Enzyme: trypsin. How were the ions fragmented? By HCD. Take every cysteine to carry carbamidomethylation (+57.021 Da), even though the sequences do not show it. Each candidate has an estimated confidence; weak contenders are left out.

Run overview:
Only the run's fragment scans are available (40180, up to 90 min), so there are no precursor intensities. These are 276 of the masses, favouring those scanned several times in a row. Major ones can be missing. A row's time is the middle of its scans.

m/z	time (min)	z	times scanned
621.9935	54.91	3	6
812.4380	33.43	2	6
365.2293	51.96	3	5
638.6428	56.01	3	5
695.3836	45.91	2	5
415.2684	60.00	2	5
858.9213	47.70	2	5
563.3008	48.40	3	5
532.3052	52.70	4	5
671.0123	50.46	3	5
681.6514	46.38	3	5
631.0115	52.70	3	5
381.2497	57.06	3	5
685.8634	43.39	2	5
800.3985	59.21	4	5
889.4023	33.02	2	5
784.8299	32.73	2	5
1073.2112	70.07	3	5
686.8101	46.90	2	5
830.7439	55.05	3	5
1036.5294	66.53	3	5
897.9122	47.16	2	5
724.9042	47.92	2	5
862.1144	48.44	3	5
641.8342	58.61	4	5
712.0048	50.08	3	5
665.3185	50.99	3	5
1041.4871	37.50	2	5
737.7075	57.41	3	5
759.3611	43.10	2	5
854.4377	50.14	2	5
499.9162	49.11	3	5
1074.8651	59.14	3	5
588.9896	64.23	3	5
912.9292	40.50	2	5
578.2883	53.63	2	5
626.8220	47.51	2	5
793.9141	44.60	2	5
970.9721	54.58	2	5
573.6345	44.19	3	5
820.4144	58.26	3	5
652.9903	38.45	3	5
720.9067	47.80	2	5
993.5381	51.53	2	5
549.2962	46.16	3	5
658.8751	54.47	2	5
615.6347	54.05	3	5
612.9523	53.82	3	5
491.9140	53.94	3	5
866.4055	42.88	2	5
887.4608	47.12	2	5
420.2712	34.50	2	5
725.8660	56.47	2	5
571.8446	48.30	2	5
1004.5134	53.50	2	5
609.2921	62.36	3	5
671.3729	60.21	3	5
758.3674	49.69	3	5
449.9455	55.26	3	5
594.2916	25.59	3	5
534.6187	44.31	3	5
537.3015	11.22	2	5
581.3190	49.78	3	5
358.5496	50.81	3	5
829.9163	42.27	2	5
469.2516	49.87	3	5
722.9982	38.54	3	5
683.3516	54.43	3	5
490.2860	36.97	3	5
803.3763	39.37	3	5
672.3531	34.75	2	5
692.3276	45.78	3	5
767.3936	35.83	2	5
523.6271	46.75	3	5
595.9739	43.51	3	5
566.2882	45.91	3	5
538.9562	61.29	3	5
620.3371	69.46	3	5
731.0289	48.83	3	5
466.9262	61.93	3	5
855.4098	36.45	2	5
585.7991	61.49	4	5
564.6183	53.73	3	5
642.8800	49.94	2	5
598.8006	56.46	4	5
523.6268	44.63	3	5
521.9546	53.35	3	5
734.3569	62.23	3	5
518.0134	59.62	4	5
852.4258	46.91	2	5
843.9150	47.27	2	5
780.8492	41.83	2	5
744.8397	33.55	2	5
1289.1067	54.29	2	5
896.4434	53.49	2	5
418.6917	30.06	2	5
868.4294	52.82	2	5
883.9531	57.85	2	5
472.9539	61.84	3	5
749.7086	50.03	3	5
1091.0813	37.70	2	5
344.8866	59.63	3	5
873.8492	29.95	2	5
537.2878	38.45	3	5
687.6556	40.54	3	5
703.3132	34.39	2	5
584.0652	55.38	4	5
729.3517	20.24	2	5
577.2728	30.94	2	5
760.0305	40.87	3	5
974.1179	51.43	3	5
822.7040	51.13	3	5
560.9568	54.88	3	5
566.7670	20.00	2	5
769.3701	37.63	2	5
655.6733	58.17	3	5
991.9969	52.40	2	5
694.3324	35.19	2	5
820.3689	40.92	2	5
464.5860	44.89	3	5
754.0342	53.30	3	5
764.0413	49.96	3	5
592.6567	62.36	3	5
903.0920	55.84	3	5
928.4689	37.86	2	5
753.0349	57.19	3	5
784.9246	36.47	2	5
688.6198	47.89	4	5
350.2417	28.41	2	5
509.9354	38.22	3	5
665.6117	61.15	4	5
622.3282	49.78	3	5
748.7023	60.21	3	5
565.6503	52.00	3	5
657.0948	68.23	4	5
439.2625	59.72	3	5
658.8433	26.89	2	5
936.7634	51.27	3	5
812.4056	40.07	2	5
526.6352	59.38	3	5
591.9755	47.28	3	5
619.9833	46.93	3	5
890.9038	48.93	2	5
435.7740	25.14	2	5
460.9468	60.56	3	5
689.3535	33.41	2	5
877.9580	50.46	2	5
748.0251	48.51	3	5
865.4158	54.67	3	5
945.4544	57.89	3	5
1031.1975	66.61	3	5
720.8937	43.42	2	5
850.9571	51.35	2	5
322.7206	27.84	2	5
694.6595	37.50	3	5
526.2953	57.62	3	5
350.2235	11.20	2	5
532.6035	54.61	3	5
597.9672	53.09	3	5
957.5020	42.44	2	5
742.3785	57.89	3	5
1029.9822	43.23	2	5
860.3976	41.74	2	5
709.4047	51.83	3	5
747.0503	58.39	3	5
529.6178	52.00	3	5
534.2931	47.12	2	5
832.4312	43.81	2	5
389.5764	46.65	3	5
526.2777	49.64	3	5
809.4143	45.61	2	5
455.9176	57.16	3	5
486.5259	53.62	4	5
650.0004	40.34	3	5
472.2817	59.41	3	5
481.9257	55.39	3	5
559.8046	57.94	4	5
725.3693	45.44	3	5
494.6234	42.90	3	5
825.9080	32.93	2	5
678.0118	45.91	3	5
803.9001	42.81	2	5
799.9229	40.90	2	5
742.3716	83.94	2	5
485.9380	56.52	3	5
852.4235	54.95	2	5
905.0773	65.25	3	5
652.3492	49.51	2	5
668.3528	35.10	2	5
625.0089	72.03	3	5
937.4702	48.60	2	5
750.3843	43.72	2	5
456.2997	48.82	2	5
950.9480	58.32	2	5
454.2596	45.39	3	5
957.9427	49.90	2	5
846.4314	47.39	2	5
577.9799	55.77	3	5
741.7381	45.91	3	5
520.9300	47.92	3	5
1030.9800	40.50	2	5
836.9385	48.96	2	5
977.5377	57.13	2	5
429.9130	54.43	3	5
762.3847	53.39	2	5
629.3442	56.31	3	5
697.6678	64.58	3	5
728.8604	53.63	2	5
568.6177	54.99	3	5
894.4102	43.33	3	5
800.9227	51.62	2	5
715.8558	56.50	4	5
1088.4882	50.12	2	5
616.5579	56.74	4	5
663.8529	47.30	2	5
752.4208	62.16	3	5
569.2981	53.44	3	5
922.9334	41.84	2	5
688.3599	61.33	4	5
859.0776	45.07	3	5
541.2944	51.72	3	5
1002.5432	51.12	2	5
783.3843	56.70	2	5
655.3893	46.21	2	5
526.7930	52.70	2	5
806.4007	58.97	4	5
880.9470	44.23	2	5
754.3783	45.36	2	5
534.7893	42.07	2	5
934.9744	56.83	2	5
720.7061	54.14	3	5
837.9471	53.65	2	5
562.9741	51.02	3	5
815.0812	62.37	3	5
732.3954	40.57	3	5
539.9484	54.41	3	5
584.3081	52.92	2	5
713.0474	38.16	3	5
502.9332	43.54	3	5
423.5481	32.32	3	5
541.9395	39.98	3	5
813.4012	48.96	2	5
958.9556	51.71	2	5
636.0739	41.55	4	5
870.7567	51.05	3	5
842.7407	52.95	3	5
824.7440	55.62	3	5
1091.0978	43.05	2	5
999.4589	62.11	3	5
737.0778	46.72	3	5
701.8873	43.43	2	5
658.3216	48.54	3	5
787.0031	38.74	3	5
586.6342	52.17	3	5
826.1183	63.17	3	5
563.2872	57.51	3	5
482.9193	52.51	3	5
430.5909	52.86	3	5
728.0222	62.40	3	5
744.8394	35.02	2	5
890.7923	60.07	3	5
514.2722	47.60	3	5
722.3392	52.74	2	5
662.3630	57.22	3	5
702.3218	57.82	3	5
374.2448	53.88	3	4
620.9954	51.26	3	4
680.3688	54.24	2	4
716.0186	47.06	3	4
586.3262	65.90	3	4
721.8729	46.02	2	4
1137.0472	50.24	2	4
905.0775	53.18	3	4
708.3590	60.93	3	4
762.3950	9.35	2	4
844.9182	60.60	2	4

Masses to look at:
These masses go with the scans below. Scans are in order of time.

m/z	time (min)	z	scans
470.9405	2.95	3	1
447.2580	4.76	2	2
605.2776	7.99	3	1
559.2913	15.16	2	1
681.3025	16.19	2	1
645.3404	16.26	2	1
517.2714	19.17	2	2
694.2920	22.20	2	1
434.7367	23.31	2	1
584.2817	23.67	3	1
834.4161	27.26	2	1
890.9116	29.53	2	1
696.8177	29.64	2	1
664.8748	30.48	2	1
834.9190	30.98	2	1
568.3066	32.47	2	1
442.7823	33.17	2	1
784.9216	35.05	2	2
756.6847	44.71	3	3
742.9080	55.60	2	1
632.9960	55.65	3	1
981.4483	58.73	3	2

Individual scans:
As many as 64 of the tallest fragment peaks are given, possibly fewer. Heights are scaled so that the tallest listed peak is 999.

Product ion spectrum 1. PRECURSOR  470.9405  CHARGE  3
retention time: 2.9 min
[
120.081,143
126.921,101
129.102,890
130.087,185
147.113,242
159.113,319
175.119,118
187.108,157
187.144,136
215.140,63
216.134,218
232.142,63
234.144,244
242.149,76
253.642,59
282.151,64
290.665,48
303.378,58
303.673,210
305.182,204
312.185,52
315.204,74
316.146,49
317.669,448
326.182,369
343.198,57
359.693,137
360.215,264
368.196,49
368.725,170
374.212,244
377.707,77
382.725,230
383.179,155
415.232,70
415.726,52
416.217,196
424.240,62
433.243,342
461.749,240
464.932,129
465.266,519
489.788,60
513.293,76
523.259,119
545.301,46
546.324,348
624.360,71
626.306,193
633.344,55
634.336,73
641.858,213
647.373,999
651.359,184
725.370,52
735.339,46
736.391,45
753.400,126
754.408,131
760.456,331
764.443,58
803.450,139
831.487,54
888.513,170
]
Likeliest peptide: KKEHGAITLQASK (confidence 99%)
Labelled peaks: 647.373 -> y6; 129.102 -> b2++; 465.266 -> precursor-NH3+++; 317.669 -> b6-NH3++; 326.182 -> b6++; 546.324 -> y5; 433.243 -> y4; 760.456 -> y7; 234.144 -> y2; 374.212 -> b7-NH3++; 147.113 -> y1; 382.725 -> b7++; 216.134 -> y2-H2O; 641.858 -> y12++; 305.182 -> y3; 416.217 -> y4-NH3; 130.087 -> y1-NH3; 651.359 -> b6; 888.513 -> y9; 187.144 -> IT-CO internal; 464.932 -> precursor-H2O+++; 513.293 -> y10++; 242.149 -> LQ internal; 634.336 -> b6-NH3; 415.232 -> y4-H2O; 282.151 -> b5-NH3++; 215.140 -> IT internal; 424.240 -> b8-H2O++; 489.788 -> b9++; 253.642 -> b4-NH3++; 764.443 -> b7; 343.198 -> TLQ internal; 633.344 -> b6-H2O; 831.487 -> y8; 290.665 -> b5++; 545.301 -> b10-NH3++

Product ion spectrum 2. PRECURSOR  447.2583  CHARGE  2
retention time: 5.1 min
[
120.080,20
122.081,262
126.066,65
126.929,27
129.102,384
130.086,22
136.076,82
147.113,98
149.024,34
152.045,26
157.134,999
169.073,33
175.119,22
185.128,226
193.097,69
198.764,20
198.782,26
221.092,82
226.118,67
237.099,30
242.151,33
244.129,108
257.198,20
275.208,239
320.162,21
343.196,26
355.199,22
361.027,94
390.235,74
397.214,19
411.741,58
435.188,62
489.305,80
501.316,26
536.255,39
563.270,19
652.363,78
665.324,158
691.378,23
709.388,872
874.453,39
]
Likeliest peptide: AIGYVDKK (confidence 99%)
Labelled peaks: 157.134 -> a2; 709.388 -> y6; 129.102 -> y1-H2O; 275.208 -> y2; 185.128 -> b2; 244.129 -> DK internal; 147.113 -> y1; 221.092 -> GY internal; 136.076 -> imm Y; 489.305 -> y4; 652.363 -> y5; 390.235 -> y3; 193.097 -> GY-CO internal; 435.188 -> GYVD internal; 411.741 -> y7++; 242.151 -> b3; 343.196 -> VDK internal; 691.378 -> y6-H2O; 355.199 -> y6++; 130.086 -> y1-NH3; 320.162 -> GYV internal; 257.198 -> y2-H2O

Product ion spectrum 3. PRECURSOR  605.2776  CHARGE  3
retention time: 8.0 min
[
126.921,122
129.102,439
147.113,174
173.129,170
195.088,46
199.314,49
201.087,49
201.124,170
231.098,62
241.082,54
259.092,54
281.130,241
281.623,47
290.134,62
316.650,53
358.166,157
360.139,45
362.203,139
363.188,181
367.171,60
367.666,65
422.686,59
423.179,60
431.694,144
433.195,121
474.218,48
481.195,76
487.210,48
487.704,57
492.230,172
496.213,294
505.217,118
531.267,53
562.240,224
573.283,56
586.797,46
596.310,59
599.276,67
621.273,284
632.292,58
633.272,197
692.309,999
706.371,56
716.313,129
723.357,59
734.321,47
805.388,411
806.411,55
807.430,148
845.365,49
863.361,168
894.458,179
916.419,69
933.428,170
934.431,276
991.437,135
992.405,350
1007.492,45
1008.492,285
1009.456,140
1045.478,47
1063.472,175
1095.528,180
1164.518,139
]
Likeliest peptide: QQGHQATEEIAEESEK (confidence 99%)
Labelled peaks: 692.309 -> y6; 129.102 -> y1-H2O; 805.388 -> y7; 992.405 -> b9-NH3; 496.213 -> b9-H2O++; 621.273 -> y5; 934.431 -> y8; 281.130 -> b5-H2O++; 562.240 -> b5-NH3; 633.272 -> b6-NH3; 363.188 -> y3; 1063.472 -> y9; 147.113 -> y1; 492.230 -> y4; 863.361 -> b8-NH3; 431.694 -> b8-H2O++; 1164.518 -> y10; 991.437 -> b9-H2O; 433.195 -> b4-H2O; 505.217 -> b9++; 916.419 -> y8-H2O; 599.276 -> precursor-H2O+++; 367.666 -> b7-NH3++; 290.134 -> b5++; 231.098 -> TE internal; 367.171 -> b7-H2O++; 632.292 -> b6-H2O; 259.092 -> EE internal; 241.082 -> EE-H2O internal; 316.650 -> b6-H2O++; 201.087 -> AE internal; 474.218 -> y4-H2O; 281.623 -> b5-NH3++; 1045.478 -> y9-H2O; 734.321 -> b7-NH3; 195.088 -> GH internal; 360.139 -> TEE internal

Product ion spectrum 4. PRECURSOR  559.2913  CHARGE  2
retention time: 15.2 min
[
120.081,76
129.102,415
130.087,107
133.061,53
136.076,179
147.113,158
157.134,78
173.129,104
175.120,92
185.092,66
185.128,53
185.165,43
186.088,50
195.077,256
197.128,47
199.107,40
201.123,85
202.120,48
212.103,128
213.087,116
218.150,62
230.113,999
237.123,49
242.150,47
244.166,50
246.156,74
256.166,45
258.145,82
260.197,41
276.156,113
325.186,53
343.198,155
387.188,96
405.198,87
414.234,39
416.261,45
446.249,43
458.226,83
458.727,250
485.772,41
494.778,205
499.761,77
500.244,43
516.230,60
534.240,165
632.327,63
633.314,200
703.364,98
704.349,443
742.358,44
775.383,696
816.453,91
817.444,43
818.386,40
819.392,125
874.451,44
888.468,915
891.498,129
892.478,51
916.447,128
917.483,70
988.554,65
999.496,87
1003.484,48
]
Likeliest peptide: TQLAAVEEEK (confidence 99%)
Labelled peaks: 230.113 -> b2; 888.468 -> y8; 775.383 -> y7; 704.349 -> y6; 129.102 -> y1-H2O; 633.314 -> y5; 534.240 -> y4; 147.113 -> y1; 343.198 -> b3; 212.103 -> b2-H2O; 213.087 -> b2-NH3; 276.156 -> y2; 130.087 -> y1-NH3; 387.188 -> y3-H2O; 405.198 -> y3; 999.496 -> y9-NH3; 258.145 -> y2-H2O; 157.134 -> LA-CO internal; 499.761 -> y9-H2O++; 516.230 -> y4-H2O; 185.128 -> LA internal; 325.186 -> b3-H2O; 202.120 -> a2; 242.150 -> QL internal; 256.166 -> LAA internal; 414.234 -> b4

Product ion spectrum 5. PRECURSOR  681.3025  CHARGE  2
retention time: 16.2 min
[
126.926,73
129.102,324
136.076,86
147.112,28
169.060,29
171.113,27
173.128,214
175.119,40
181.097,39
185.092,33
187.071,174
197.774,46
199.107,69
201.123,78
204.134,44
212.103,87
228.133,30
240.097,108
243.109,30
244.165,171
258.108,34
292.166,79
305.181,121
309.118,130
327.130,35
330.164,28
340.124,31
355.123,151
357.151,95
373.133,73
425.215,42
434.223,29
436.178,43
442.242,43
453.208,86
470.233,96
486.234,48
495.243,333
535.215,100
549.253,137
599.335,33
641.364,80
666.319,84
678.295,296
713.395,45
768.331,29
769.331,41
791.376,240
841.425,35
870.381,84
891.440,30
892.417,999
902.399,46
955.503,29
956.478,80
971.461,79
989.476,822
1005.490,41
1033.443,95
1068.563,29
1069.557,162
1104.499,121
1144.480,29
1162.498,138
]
Likeliest peptide: EGADPTIEDETGK (confidence 90%)
Labelled peaks: 892.417 -> y8; 989.476 -> y9; 495.243 -> y9++; 129.102 -> y1-H2O; 678.295 -> y6; 791.376 -> y7; 187.071 -> b2; 355.123 -> b4-H2O; 549.253 -> y5; 305.181 -> y3; 1104.499 -> y10; 240.097 -> b3-H2O; 971.461 -> y9-H2O; 373.133 -> b4; 199.107 -> PT internal; 486.234 -> y9-H2O++; 204.134 -> y2; 181.097 -> PT-H2O internal; 258.108 -> b3; 434.223 -> y4; 169.060 -> b2-H2O; 147.112 -> y1; 171.113 -> PT-CO internal
Likely interfering peptide: GGQNIPEAQEYR (2+), giving 175.119 -> y1; 243.109 -> b3; 357.151 -> b4; 470.233 -> b5; 666.319 -> y5

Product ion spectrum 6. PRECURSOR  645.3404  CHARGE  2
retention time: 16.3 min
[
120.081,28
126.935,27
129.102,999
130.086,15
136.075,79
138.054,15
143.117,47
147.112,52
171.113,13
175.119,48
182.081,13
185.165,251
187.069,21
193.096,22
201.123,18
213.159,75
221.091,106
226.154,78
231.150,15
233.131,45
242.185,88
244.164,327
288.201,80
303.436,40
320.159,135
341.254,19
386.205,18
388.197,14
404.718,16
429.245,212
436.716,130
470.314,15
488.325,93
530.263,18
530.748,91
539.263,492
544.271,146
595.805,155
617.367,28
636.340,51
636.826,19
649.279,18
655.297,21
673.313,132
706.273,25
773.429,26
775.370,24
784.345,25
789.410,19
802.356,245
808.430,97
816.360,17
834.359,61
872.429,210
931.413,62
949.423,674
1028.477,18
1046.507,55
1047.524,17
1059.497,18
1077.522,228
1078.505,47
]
Likeliest peptide: no peptide assigned

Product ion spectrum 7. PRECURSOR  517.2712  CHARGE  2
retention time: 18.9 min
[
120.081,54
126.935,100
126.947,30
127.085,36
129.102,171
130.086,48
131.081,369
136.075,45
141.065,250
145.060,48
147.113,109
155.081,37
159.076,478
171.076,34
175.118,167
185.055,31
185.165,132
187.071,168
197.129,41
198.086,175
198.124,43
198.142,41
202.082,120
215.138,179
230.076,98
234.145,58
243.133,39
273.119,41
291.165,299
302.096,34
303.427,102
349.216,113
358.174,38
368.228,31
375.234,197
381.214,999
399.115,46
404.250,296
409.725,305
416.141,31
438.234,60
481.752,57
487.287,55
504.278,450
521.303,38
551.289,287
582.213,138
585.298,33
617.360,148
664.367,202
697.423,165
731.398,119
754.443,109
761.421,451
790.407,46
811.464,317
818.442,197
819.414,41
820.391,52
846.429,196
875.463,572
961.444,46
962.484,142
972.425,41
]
Likeliest peptide: ASGGPLM[Oxidation]IGSK (confidence 99%)
Labelled peaks: 381.214 -> y7++; 875.463 -> y9; 159.076 -> b2; 761.421 -> y7; 131.081 -> a2; 811.464 -> y9-CH4SO; 409.725 -> y8++; 291.165 -> y3; 404.250 -> y4; 551.289 -> y5; 141.065 -> b2-H2O; 664.367 -> y6; 818.442 -> y8; 198.086 -> b3-H2O; 129.102 -> y1-H2O; 697.423 -> y7-CH4SO; 202.082 -> SGG internal; 349.216 -> y7-CH4SO++; 147.113 -> y1; 754.443 -> y8-CH4SO; 438.234 -> y9++; 234.145 -> y2; 481.752 -> y10++; 487.287 -> y5-CH4SO; 130.086 -> y1-NH3; 145.060 -> SG internal; 273.119 -> b4; 155.081 -> GP internal; 127.085 -> GP-CO internal

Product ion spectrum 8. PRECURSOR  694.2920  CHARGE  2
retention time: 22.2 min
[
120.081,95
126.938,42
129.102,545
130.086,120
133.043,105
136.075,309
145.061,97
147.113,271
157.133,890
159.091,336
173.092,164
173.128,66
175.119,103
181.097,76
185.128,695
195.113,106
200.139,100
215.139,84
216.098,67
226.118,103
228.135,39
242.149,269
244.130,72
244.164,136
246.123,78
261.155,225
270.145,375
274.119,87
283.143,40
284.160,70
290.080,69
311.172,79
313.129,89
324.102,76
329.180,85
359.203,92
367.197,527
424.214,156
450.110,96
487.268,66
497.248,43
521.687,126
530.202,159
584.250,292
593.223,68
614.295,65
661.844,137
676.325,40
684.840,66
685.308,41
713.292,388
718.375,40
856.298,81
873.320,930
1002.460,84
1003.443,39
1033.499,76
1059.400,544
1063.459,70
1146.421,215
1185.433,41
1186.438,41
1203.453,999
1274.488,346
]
Likeliest peptide: LAGSWCECYNK (confidence 99%)
Labelled peaks: 1203.453 -> y9; 873.320 -> y6; 157.133 -> a2; 185.128 -> b2; 129.102 -> y1-H2O; 1059.400 -> y7; 713.292 -> y5; 1274.488 -> y10; 159.091 -> imm W; 136.075 -> imm Y; 584.250 -> y4; 147.113 -> y1; 242.149 -> b3; 261.155 -> y2; 1146.421 -> y8; 530.202 -> y7++; 424.214 -> y3; 521.687 -> y7-NH3++; 130.086 -> y1-NH3; 133.043 -> imm C(cam); 145.061 -> GS internal; 450.110 -> CEC internal; 274.119 -> SW internal; 329.180 -> b4; 856.298 -> y6-NH3; 311.172 -> b4-H2O; 246.123 -> SW-CO internal; 324.102 -> CY internal; 244.130 -> y2-NH3; 290.080 -> CE internal; 593.223 -> y9-H2O++; 216.098 -> AGS internal; 497.248 -> b5-H2O; 1186.438 -> y9-NH3; 1185.433 -> y9-H2O

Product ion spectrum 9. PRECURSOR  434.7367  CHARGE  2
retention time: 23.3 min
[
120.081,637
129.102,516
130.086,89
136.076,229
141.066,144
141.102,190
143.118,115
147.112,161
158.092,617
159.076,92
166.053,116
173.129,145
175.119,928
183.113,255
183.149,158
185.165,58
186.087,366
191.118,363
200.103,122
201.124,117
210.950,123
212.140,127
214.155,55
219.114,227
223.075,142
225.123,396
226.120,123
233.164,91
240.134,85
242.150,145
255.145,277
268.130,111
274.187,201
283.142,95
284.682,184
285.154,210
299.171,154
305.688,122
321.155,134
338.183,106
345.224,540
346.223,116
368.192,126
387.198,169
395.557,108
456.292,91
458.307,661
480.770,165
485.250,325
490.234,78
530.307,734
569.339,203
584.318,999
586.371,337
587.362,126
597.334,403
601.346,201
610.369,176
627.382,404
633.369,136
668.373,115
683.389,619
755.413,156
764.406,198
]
Likeliest peptide: NAVVFYR (confidence 98%)
Labelled peaks: 584.318 -> y4; 175.119 -> y1; 120.081 -> imm F; 683.389 -> y5; 158.092 -> a2; 186.087 -> b2; 485.250 -> y3; 136.076 -> imm Y; 285.154 -> b3; 321.155 -> y2-NH3; 268.130 -> b3-NH3; 338.183 -> y2

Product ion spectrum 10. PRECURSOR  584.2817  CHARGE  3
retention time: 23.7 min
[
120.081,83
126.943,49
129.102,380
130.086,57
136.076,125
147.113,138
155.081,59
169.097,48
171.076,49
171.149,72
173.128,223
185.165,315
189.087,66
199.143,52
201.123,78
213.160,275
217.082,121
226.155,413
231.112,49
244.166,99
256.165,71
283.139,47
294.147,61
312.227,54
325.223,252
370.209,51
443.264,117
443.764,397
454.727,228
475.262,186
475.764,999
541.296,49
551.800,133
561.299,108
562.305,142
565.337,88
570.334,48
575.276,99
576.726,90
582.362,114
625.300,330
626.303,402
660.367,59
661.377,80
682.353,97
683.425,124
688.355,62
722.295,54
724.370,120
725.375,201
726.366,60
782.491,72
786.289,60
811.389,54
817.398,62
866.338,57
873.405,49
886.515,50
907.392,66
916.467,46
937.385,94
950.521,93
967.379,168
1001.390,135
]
Likeliest peptide: VLVVGNPANTNCM[Oxidation]M[Oxidation]AK (confidence 90%)
Labelled peaks: 129.102 -> y1-H2O; 185.165 -> a2; 213.160 -> b2; 147.113 -> y1; 1001.390 -> y8; 582.362 -> b6; 937.385 -> y8-CH4SO; 576.726 -> y10-NH3++; 565.337 -> b6-NH3; 201.123 -> y2-NH3; 786.289 -> y6; 130.086 -> y1-NH3; 722.295 -> y6-CH4SO; 312.227 -> b3

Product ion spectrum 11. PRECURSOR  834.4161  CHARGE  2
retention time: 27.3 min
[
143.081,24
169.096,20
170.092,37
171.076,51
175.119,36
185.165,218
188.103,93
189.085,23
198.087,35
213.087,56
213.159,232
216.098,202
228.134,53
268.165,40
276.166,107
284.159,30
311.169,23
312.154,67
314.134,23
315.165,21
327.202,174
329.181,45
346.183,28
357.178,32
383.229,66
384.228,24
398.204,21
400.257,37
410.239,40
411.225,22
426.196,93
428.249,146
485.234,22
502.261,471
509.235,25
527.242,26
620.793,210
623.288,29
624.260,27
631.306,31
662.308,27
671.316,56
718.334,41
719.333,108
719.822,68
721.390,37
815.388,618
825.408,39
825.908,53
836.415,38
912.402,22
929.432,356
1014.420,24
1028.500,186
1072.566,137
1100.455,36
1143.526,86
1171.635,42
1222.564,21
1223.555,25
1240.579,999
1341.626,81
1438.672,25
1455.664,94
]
Likeliest peptide: VLNTPDVNPSEPETR (confidence 99%)
Labelled peaks: 1240.579 -> y11; 815.388 -> y7; 502.261 -> y4; 929.432 -> y8; 213.159 -> b2; 185.165 -> a2; 620.793 -> y11++; 216.098 -> NT internal; 1028.500 -> y9; 327.202 -> b3; 428.249 -> b4; 719.333 -> y13-H2O++; 276.166 -> y2; 1455.664 -> y13; 188.103 -> NT-CO internal; 426.196 -> PDVN internal; 1143.526 -> y10; 1341.626 -> y12; 719.822 -> y13-NH3++; 312.154 -> PDV internal; 213.087 -> PD internal; 671.316 -> y12++; 228.134 -> LN internal; 825.908 -> precursor-NH3++; 329.181 -> LNT internal; 718.334 -> y6; 410.239 -> b4-H2O; 825.408 -> precursor-H2O++; 836.415 -> b8-NH3; 400.257 -> a4; 721.390 -> b7-H2O; 175.119 -> y1; 198.087 -> NT-H2O internal; 631.306 -> y5; 662.308 -> y12-H2O++; 1223.555 -> y11-NH3; 314.134 -> TPD internal; 311.169 -> VNP internal; 485.234 -> y4-NH3; 912.402 -> y8-NH3; 411.225 -> b4-NH3; 398.204 -> VNPS internal; 1222.564 -> y11-H2O

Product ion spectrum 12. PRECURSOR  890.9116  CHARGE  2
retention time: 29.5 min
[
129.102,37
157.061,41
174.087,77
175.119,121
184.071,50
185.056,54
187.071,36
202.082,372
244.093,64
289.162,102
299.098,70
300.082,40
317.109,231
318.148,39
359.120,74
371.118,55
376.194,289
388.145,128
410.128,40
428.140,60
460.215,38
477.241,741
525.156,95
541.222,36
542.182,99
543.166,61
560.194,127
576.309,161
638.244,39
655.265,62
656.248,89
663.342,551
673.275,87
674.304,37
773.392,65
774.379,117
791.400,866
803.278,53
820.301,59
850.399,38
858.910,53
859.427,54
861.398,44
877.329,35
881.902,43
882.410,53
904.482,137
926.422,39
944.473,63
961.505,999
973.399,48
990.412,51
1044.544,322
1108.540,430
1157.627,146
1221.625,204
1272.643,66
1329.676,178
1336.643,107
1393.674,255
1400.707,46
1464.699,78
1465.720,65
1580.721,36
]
Likeliest peptide: NSDAGDLM[Oxidation]GIQSVTSNR (confidence 99%)
Labelled peaks: 961.505 -> y9; 791.400 -> y7; 477.241 -> y4; 663.342 -> y6; 1108.540 -> y10; 202.082 -> b2; 1044.544 -> y10-CH4SO; 376.194 -> y3; 1393.674 -> y13; 317.109 -> b3; 1221.625 -> y11; 1329.676 -> y13-CH4SO; 576.309 -> y5; 1157.627 -> y11-CH4SO; 904.482 -> y8; 388.145 -> b4; 560.194 -> b6; 175.119 -> y1; 774.379 -> y7-NH3; 1336.643 -> y12; 289.162 -> y2; 542.182 -> b6-H2O; 656.248 -> b7-NH3; 673.275 -> b7; 1464.699 -> y14; 174.087 -> a2; 359.120 -> DAGD internal; 299.098 -> b3-H2O; 773.392 -> y7-H2O; 244.093 -> DAG internal; 944.473 -> y9-NH3; 655.265 -> b7-H2O; 543.166 -> b6-NH3; 428.140 -> b5-NH3; 371.118 -> b4-NH3; 185.056 -> b2-NH3; 882.410 -> precursor-H2O++ isotope; 858.910 -> precursor-CH4SO++; 990.412 -> b10; 184.071 -> b2-H2O; 973.399 -> b10-NH3; 1400.707 -> y14-CH4SO; 881.902 -> precursor-H2O++; 300.082 -> b3-NH3; 926.422 -> b10-CH4SO; 318.148 -> LM[Oxidation]G internal; 460.215 -> y4-NH3; 187.071 -> DA internal; 877.329 -> b9

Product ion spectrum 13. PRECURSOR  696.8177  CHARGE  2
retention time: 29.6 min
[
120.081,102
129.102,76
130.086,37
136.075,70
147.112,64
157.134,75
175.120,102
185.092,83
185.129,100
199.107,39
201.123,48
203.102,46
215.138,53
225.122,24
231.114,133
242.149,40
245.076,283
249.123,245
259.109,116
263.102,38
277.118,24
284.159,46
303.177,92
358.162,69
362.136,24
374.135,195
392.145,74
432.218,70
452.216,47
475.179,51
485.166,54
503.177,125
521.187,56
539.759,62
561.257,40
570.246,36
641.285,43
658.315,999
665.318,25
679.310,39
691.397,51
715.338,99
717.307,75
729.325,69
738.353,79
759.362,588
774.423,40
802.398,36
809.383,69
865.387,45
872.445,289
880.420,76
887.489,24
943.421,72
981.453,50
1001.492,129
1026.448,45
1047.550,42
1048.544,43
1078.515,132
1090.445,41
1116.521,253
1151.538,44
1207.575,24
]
Likeliest peptide: EFDELTPEEQR (confidence 99%)
Labelled peaks: 658.315 -> y5; 759.362 -> y6; 872.445 -> y7; 245.076 -> DE internal; 1116.521 -> y9; 249.123 -> a2; 374.135 -> b3-H2O; 1001.492 -> y8; 503.177 -> b4-H2O; 259.109 -> b2-H2O; 120.081 -> imm F; 175.120 -> y1; 303.177 -> y2; 717.307 -> b6-H2O; 392.145 -> b3; 432.218 -> y3; 358.162 -> DEL internal; 521.187 -> b4; 215.138 -> LT internal; 641.285 -> y5-NH3; 1090.445 -> b9; 561.257 -> y4; 199.107 -> TP internal; 263.102 -> FD internal; 277.118 -> b2

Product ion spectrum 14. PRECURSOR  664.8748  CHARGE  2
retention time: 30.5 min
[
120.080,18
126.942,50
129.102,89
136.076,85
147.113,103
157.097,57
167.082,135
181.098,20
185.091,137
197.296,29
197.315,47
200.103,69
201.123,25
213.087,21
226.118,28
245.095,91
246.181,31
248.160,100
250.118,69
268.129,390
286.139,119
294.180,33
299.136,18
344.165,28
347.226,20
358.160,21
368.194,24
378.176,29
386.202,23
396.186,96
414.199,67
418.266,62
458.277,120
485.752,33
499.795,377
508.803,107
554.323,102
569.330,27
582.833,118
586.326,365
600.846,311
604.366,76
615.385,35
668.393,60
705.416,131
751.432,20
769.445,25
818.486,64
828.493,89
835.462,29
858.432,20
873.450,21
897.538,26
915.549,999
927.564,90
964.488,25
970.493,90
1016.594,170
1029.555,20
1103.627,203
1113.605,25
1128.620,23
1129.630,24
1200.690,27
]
Likeliest peptide: GAPSTPLTSVAVTK (confidence 99%)
Labelled peaks: 915.549 -> y9; 268.129 -> PST-H2O internal; 499.795 -> y10-H2O++; 600.846 -> y12++; 1103.627 -> y11; 1016.594 -> y10; 185.091 -> PS internal; 167.082 -> PS-H2O internal; 705.416 -> y7; 458.277 -> y9++; 286.139 -> PST internal; 508.803 -> y10++; 147.113 -> y1; 248.160 -> y2; 396.186 -> b5-H2O; 129.102 -> y1-H2O; 604.366 -> y6; 414.199 -> b5; 818.486 -> y8; 418.266 -> y4; 157.097 -> PS-CO internal; 226.118 -> b3; 569.330 -> PLTSVA internal; 1200.690 -> y12; 897.538 -> y9-H2O; 201.123 -> VT internal; 386.202 -> a5; 347.226 -> y3

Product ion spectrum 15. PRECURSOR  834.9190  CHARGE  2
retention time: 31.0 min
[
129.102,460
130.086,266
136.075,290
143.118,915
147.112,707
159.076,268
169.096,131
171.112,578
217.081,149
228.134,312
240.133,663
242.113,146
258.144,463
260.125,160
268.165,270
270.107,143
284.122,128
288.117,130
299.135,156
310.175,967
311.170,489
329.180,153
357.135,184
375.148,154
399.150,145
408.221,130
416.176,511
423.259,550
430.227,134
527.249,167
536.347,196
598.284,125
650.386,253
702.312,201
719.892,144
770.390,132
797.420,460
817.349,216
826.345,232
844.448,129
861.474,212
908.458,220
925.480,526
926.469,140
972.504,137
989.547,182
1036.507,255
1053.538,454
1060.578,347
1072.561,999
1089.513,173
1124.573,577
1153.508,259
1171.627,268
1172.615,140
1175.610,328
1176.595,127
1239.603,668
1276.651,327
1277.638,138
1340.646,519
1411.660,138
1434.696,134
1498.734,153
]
Likeliest peptide: GISATDAQQM[Oxidation]NLLYK (confidence 99%)
Labelled peaks: 310.175 -> y2; 143.118 -> a2; 147.112 -> y1; 1239.603 -> y10; 240.133 -> b3-H2O; 171.112 -> b2; 1124.573 -> y9; 423.259 -> y3; 925.480 -> y7; 1340.646 -> y11; 416.176 -> TDAQ internal; 311.170 -> b4-H2O; 258.144 -> b3; 129.102 -> y1-H2O; 797.420 -> y6; 1053.538 -> y8; 1060.578 -> y9-CH4SO; 1276.651 -> y11-CH4SO; 228.134 -> NL internal; 136.075 -> imm Y; 159.076 -> SA internal; 130.086 -> y1-NH3; 1036.507 -> y8-NH3; 650.386 -> y5; 908.458 -> y7-NH3; 861.474 -> y7-CH4SO; 536.347 -> y4; 527.249 -> b6-H2O; 260.125 -> SAT internal; 375.148 -> SATD internal; 329.180 -> b4; 217.081 -> TD internal; 242.113 -> SAT-H2O internal; 270.107 -> ATD-H2O internal; 430.227 -> b5; 288.117 -> ATD internal; 598.284 -> b7-H2O

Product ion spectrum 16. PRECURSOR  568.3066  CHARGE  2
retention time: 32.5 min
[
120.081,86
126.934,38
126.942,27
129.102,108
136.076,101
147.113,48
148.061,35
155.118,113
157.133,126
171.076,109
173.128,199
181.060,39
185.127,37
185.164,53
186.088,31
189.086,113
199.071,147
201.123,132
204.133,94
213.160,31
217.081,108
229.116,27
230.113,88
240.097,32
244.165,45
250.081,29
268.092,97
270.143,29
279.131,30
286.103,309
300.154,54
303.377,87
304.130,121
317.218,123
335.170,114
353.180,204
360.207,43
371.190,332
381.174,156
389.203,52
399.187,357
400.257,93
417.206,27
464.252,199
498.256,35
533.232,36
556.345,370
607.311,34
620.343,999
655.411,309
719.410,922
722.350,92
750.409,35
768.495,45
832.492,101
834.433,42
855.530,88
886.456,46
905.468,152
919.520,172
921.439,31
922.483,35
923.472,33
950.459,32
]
Likeliest peptide: ESSIVGVM[Oxidation]LGK (confidence 99%)
Labelled peaks: 620.343 -> y6; 719.410 -> y7; 556.345 -> y6-CH4SO; 399.187 -> b4-H2O; 655.411 -> y7-CH4SO; 286.103 -> b3-H2O; 173.128 -> SI-CO internal; 464.252 -> y4; 919.520 -> y9; 199.071 -> b2-H2O; 201.123 -> SI internal; 317.218 -> y3; 304.130 -> GVM[Oxidation] internal; 189.086 -> a2; 129.102 -> y1-H2O; 217.081 -> b2; 832.492 -> y8; 204.133 -> y2; 400.257 -> y4-CH4SO; 855.530 -> y9-CH4SO; 185.164 -> IV-CO internal; 147.113 -> y1; 768.495 -> y8-CH4SO; 360.207 -> y7++; 498.256 -> b5-H2O; 213.160 -> IV internal

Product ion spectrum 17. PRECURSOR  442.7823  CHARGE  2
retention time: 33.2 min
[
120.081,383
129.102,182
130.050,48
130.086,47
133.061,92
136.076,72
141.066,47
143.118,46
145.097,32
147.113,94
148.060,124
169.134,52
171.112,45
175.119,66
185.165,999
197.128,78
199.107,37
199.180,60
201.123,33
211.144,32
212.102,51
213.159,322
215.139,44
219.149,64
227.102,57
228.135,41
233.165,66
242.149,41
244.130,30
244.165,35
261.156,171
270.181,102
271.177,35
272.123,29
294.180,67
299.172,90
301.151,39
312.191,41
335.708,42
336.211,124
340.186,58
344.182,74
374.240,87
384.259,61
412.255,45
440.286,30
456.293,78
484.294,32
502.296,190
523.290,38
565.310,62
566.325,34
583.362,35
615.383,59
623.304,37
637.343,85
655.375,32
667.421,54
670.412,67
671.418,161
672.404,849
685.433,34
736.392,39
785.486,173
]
Likeliest peptide: VLGLGALNK (confidence 99%)
Labelled peaks: 185.165 -> a2; 672.404 -> y7; 213.159 -> b2; 502.296 -> y5; 129.102 -> y1-H2O; 785.486 -> y8; 261.156 -> y2; 270.181 -> b3; 147.113 -> y1; 299.172 -> ALN internal; 374.240 -> y3; 615.383 -> y6; 130.086 -> y1-NH3; 143.118 -> LG-CO internal; 171.112 -> LG internal; 228.135 -> LN internal; 242.149 -> LGA internal; 655.375 -> y7-NH3; 244.130 -> y2-NH3; 440.286 -> b5

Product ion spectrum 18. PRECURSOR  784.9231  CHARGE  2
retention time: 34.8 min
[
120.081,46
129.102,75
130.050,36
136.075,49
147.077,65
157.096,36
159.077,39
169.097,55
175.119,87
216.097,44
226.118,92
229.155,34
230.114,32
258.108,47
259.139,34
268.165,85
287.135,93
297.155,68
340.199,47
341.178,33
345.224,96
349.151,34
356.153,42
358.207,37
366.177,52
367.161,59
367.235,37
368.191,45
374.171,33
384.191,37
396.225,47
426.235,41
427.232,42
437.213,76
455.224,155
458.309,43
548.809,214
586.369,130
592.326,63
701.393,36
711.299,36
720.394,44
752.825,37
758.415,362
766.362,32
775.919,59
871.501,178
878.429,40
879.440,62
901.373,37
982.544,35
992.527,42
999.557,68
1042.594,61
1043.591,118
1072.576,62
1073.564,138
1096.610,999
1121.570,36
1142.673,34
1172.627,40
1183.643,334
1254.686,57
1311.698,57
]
Likeliest peptide: VGTGASPQIGDQIGLR (confidence 99%)
Labelled peaks: 1096.610 -> y10; 758.415 -> y7; 1183.643 -> y11; 548.809 -> y10++; 871.501 -> y8; 455.224 -> b6-H2O; 586.369 -> y5; 345.224 -> y3; 287.135 -> GTGA internal; 226.118 -> PQ internal; 175.119 -> y1; 129.102 -> a2; 999.557 -> y9; 297.155 -> b4-H2O; 592.326 -> y11++; 775.919 -> precursor-H2O++; 1311.698 -> y13; 1254.686 -> y12; 396.225 -> PQIG internal; 368.191 -> b5-H2O; 216.097 -> GTG internal; 458.309 -> y4; 426.235 -> SPQI internal; 159.077 -> GT internal; 384.191 -> ASPQ internal; 701.393 -> y6; 157.096 -> b2; 230.114 -> TGA internal

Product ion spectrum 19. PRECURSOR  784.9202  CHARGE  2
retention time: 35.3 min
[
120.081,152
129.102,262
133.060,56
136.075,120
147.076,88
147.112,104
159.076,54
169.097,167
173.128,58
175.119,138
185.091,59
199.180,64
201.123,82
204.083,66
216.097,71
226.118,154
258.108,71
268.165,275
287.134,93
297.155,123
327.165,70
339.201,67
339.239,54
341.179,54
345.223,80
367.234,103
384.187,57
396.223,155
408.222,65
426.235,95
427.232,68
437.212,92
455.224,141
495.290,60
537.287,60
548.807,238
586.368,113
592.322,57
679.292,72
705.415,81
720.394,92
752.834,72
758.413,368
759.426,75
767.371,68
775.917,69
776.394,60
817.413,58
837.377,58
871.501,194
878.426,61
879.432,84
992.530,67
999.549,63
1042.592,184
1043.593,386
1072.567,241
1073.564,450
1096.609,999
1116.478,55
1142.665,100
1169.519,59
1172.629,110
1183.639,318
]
Same precursor as scan 18 and at about the same time. Recurring here: that scan's y5, y7, y8, y9, y10, y10++, y11 and y11++.
Likeliest peptide: VGTGASPQIGDQIGLR (confidence 99%)
Labelled peaks: 1096.609 -> y10; 758.413 -> y7; 1183.639 -> y11; 129.102 -> a2; 548.807 -> y10++; 871.501 -> y8; 396.223 -> PQIG internal; 455.224 -> b6-H2O; 175.119 -> y1; 297.155 -> b4-H2O; 586.368 -> y5; 426.235 -> SPQI internal; 287.134 -> GTGA internal; 345.223 -> y3; 216.097 -> GTG internal; 775.917 -> precursor-H2O++; 339.201 -> PQI internal; 999.549 -> y9; 592.322 -> y11++; 384.187 -> ASPQ internal

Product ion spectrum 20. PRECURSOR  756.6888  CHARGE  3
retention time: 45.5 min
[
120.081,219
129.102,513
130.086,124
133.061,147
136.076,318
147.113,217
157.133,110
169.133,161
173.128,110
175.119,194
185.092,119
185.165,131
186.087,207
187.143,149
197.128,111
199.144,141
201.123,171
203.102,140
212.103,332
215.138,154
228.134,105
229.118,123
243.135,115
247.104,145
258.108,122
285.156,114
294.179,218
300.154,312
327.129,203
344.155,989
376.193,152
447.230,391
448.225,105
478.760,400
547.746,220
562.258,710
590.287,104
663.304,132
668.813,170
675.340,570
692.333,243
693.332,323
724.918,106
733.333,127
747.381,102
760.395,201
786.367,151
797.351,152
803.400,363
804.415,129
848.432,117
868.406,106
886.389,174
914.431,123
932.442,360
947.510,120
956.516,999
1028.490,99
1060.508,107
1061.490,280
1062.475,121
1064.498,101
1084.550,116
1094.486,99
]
Likeliest peptide: KKIEM[Oxidation]DM[Oxidation]ADLEEQLDASNR (confidence 99%)
Labelled peaks: 562.258 -> y5; 675.340 -> y6; 129.102 -> b2++; 447.230 -> y4; 803.400 -> y7; 932.442 -> y8; 300.154 -> ADL internal; 1061.490 -> y9; 547.746 -> b9++; 175.119 -> y1; 668.813 -> b11++; 376.193 -> y3; 786.367 -> y7-NH3; 733.333 -> b12++; 914.431 -> y8-H2O; 1094.486 -> b9

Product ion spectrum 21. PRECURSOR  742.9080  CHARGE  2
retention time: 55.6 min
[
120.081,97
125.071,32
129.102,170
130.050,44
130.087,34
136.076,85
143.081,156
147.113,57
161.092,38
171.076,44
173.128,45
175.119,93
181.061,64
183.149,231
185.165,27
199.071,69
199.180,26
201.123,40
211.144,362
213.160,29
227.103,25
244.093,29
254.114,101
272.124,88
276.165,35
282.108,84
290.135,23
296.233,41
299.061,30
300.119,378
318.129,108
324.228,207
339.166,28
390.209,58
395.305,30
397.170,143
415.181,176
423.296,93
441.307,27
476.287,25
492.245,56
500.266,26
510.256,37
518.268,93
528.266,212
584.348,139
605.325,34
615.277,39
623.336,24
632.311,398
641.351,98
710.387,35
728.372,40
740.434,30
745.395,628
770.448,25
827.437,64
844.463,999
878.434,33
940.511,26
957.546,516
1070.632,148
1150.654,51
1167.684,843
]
Likeliest peptide: [Acetyl]-SSTPLIVLNQNTR (confidence 99%)
Labelled peaks: 844.463 -> y7; 1167.684 -> y10; 745.395 -> y6; 957.546 -> y8; 632.311 -> y5; 300.119 -> b3-H2O; 211.144 -> PL internal; 183.149 -> PL-CO internal; 528.266 -> b5; 324.228 -> PLI internal; 415.181 -> b4; 1070.632 -> y9; 397.170 -> b4-H2O; 584.348 -> y10++; 318.129 -> b3; 641.351 -> b6; 518.268 -> y4; 175.119 -> y1; 423.296 -> PLIV internal; 199.071 -> b2-H2O; 827.437 -> y7-NH3; 390.209 -> y3; 1150.654 -> y10-NH3; 130.050 -> b1; 728.372 -> y6-NH3; 510.256 -> b5-H2O; 276.165 -> y2; 213.160 -> IV internal; 185.165 -> IV-CO internal; 623.336 -> b6-H2O; 290.135 -> a3

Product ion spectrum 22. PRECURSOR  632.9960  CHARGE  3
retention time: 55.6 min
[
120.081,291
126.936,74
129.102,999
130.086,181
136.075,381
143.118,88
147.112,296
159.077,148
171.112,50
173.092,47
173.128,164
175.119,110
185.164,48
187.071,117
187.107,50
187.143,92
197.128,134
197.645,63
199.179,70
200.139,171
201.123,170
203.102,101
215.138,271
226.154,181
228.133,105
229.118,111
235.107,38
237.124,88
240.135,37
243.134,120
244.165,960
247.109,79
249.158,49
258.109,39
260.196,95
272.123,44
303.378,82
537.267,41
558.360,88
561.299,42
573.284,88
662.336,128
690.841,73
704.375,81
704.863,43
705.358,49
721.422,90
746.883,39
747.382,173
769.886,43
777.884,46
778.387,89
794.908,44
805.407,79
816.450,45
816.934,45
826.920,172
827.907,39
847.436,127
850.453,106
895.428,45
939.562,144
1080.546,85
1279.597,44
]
Likeliest peptide: no reliable match

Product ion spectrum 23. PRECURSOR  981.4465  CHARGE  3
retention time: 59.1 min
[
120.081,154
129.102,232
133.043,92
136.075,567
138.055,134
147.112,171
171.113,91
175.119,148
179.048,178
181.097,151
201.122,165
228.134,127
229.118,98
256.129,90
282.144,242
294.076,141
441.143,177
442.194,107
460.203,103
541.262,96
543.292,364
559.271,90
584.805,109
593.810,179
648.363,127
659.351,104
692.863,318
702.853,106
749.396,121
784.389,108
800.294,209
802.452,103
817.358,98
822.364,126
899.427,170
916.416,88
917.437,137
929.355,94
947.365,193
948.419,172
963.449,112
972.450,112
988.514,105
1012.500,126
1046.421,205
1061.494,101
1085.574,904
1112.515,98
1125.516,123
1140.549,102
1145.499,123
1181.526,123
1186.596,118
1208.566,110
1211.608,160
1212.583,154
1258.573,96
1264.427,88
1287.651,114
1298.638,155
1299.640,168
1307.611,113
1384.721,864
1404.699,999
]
Likeliest peptide: CTDNGDGSCNISYLPTTPGEYTIHIR isolated at M+1 (confidence 55%); alternatively CTDNGDGSCN[Deamidated]ISYLPTTPGEYTIHIR (confidence 25%); alternatively CTDN[Deamidated]GDGSCNISYLPTTPGEYTIHIR (confidence 10%)
A deamidated peptide is hard to tell from a heavier isotope of the unmodified one.
Labelled peaks (best match): 1085.574 -> y9; 1384.721 -> y12; 136.075 -> imm Y; 543.292 -> y9++; 692.863 -> y12++; 593.810 -> y10++; 175.119 -> y1; 749.396 -> y13++; 1287.651 -> y11; 584.805 -> y10-H2O++; 988.514 -> y8; 802.452 -> y6; 133.043 -> a1; 256.129 -> TPG internal; 1264.427 -> b12-NH3

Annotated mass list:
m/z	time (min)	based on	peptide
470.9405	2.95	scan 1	KKEHGAITLQASK
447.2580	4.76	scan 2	AIGYVDKK
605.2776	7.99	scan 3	QQGHQATEEIAEESEK
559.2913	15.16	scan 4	TQLAAVEEEK
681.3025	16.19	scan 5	EGADPTIEDETGK
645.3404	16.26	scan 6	not assigned
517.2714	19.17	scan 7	ASGGPLM[Oxidation]IGSK
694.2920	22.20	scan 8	LAGSWCECYNK
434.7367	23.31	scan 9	NAVVFYR
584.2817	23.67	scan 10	VLVVGNPANTNCM[Oxidation]M[Oxidation]AK
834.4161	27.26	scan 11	VLNTPDVNPSEPETR
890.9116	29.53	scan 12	NSDAGDLM[Oxidation]GIQSVTSNR
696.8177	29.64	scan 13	EFDELTPEEQR
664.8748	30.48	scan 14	GAPSTPLTSVAVTK
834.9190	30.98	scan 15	GISATDAQQM[Oxidation]NLLYK
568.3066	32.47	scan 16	ESSIVGVM[Oxidation]LGK
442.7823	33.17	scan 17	VLGLGALNK
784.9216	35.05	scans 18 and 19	VGTGASPQIGDQIGLR
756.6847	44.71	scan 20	KKIEM[Oxidation]DM[Oxidation]ADLEEQLDASNR
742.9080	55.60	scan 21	[Acetyl]-SSTPLIVLNQNTR
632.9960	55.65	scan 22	not assigned
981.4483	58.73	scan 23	CTDNGDGSCNISYLPTTPGEYTIHIR isolated at M+1 (uncertain)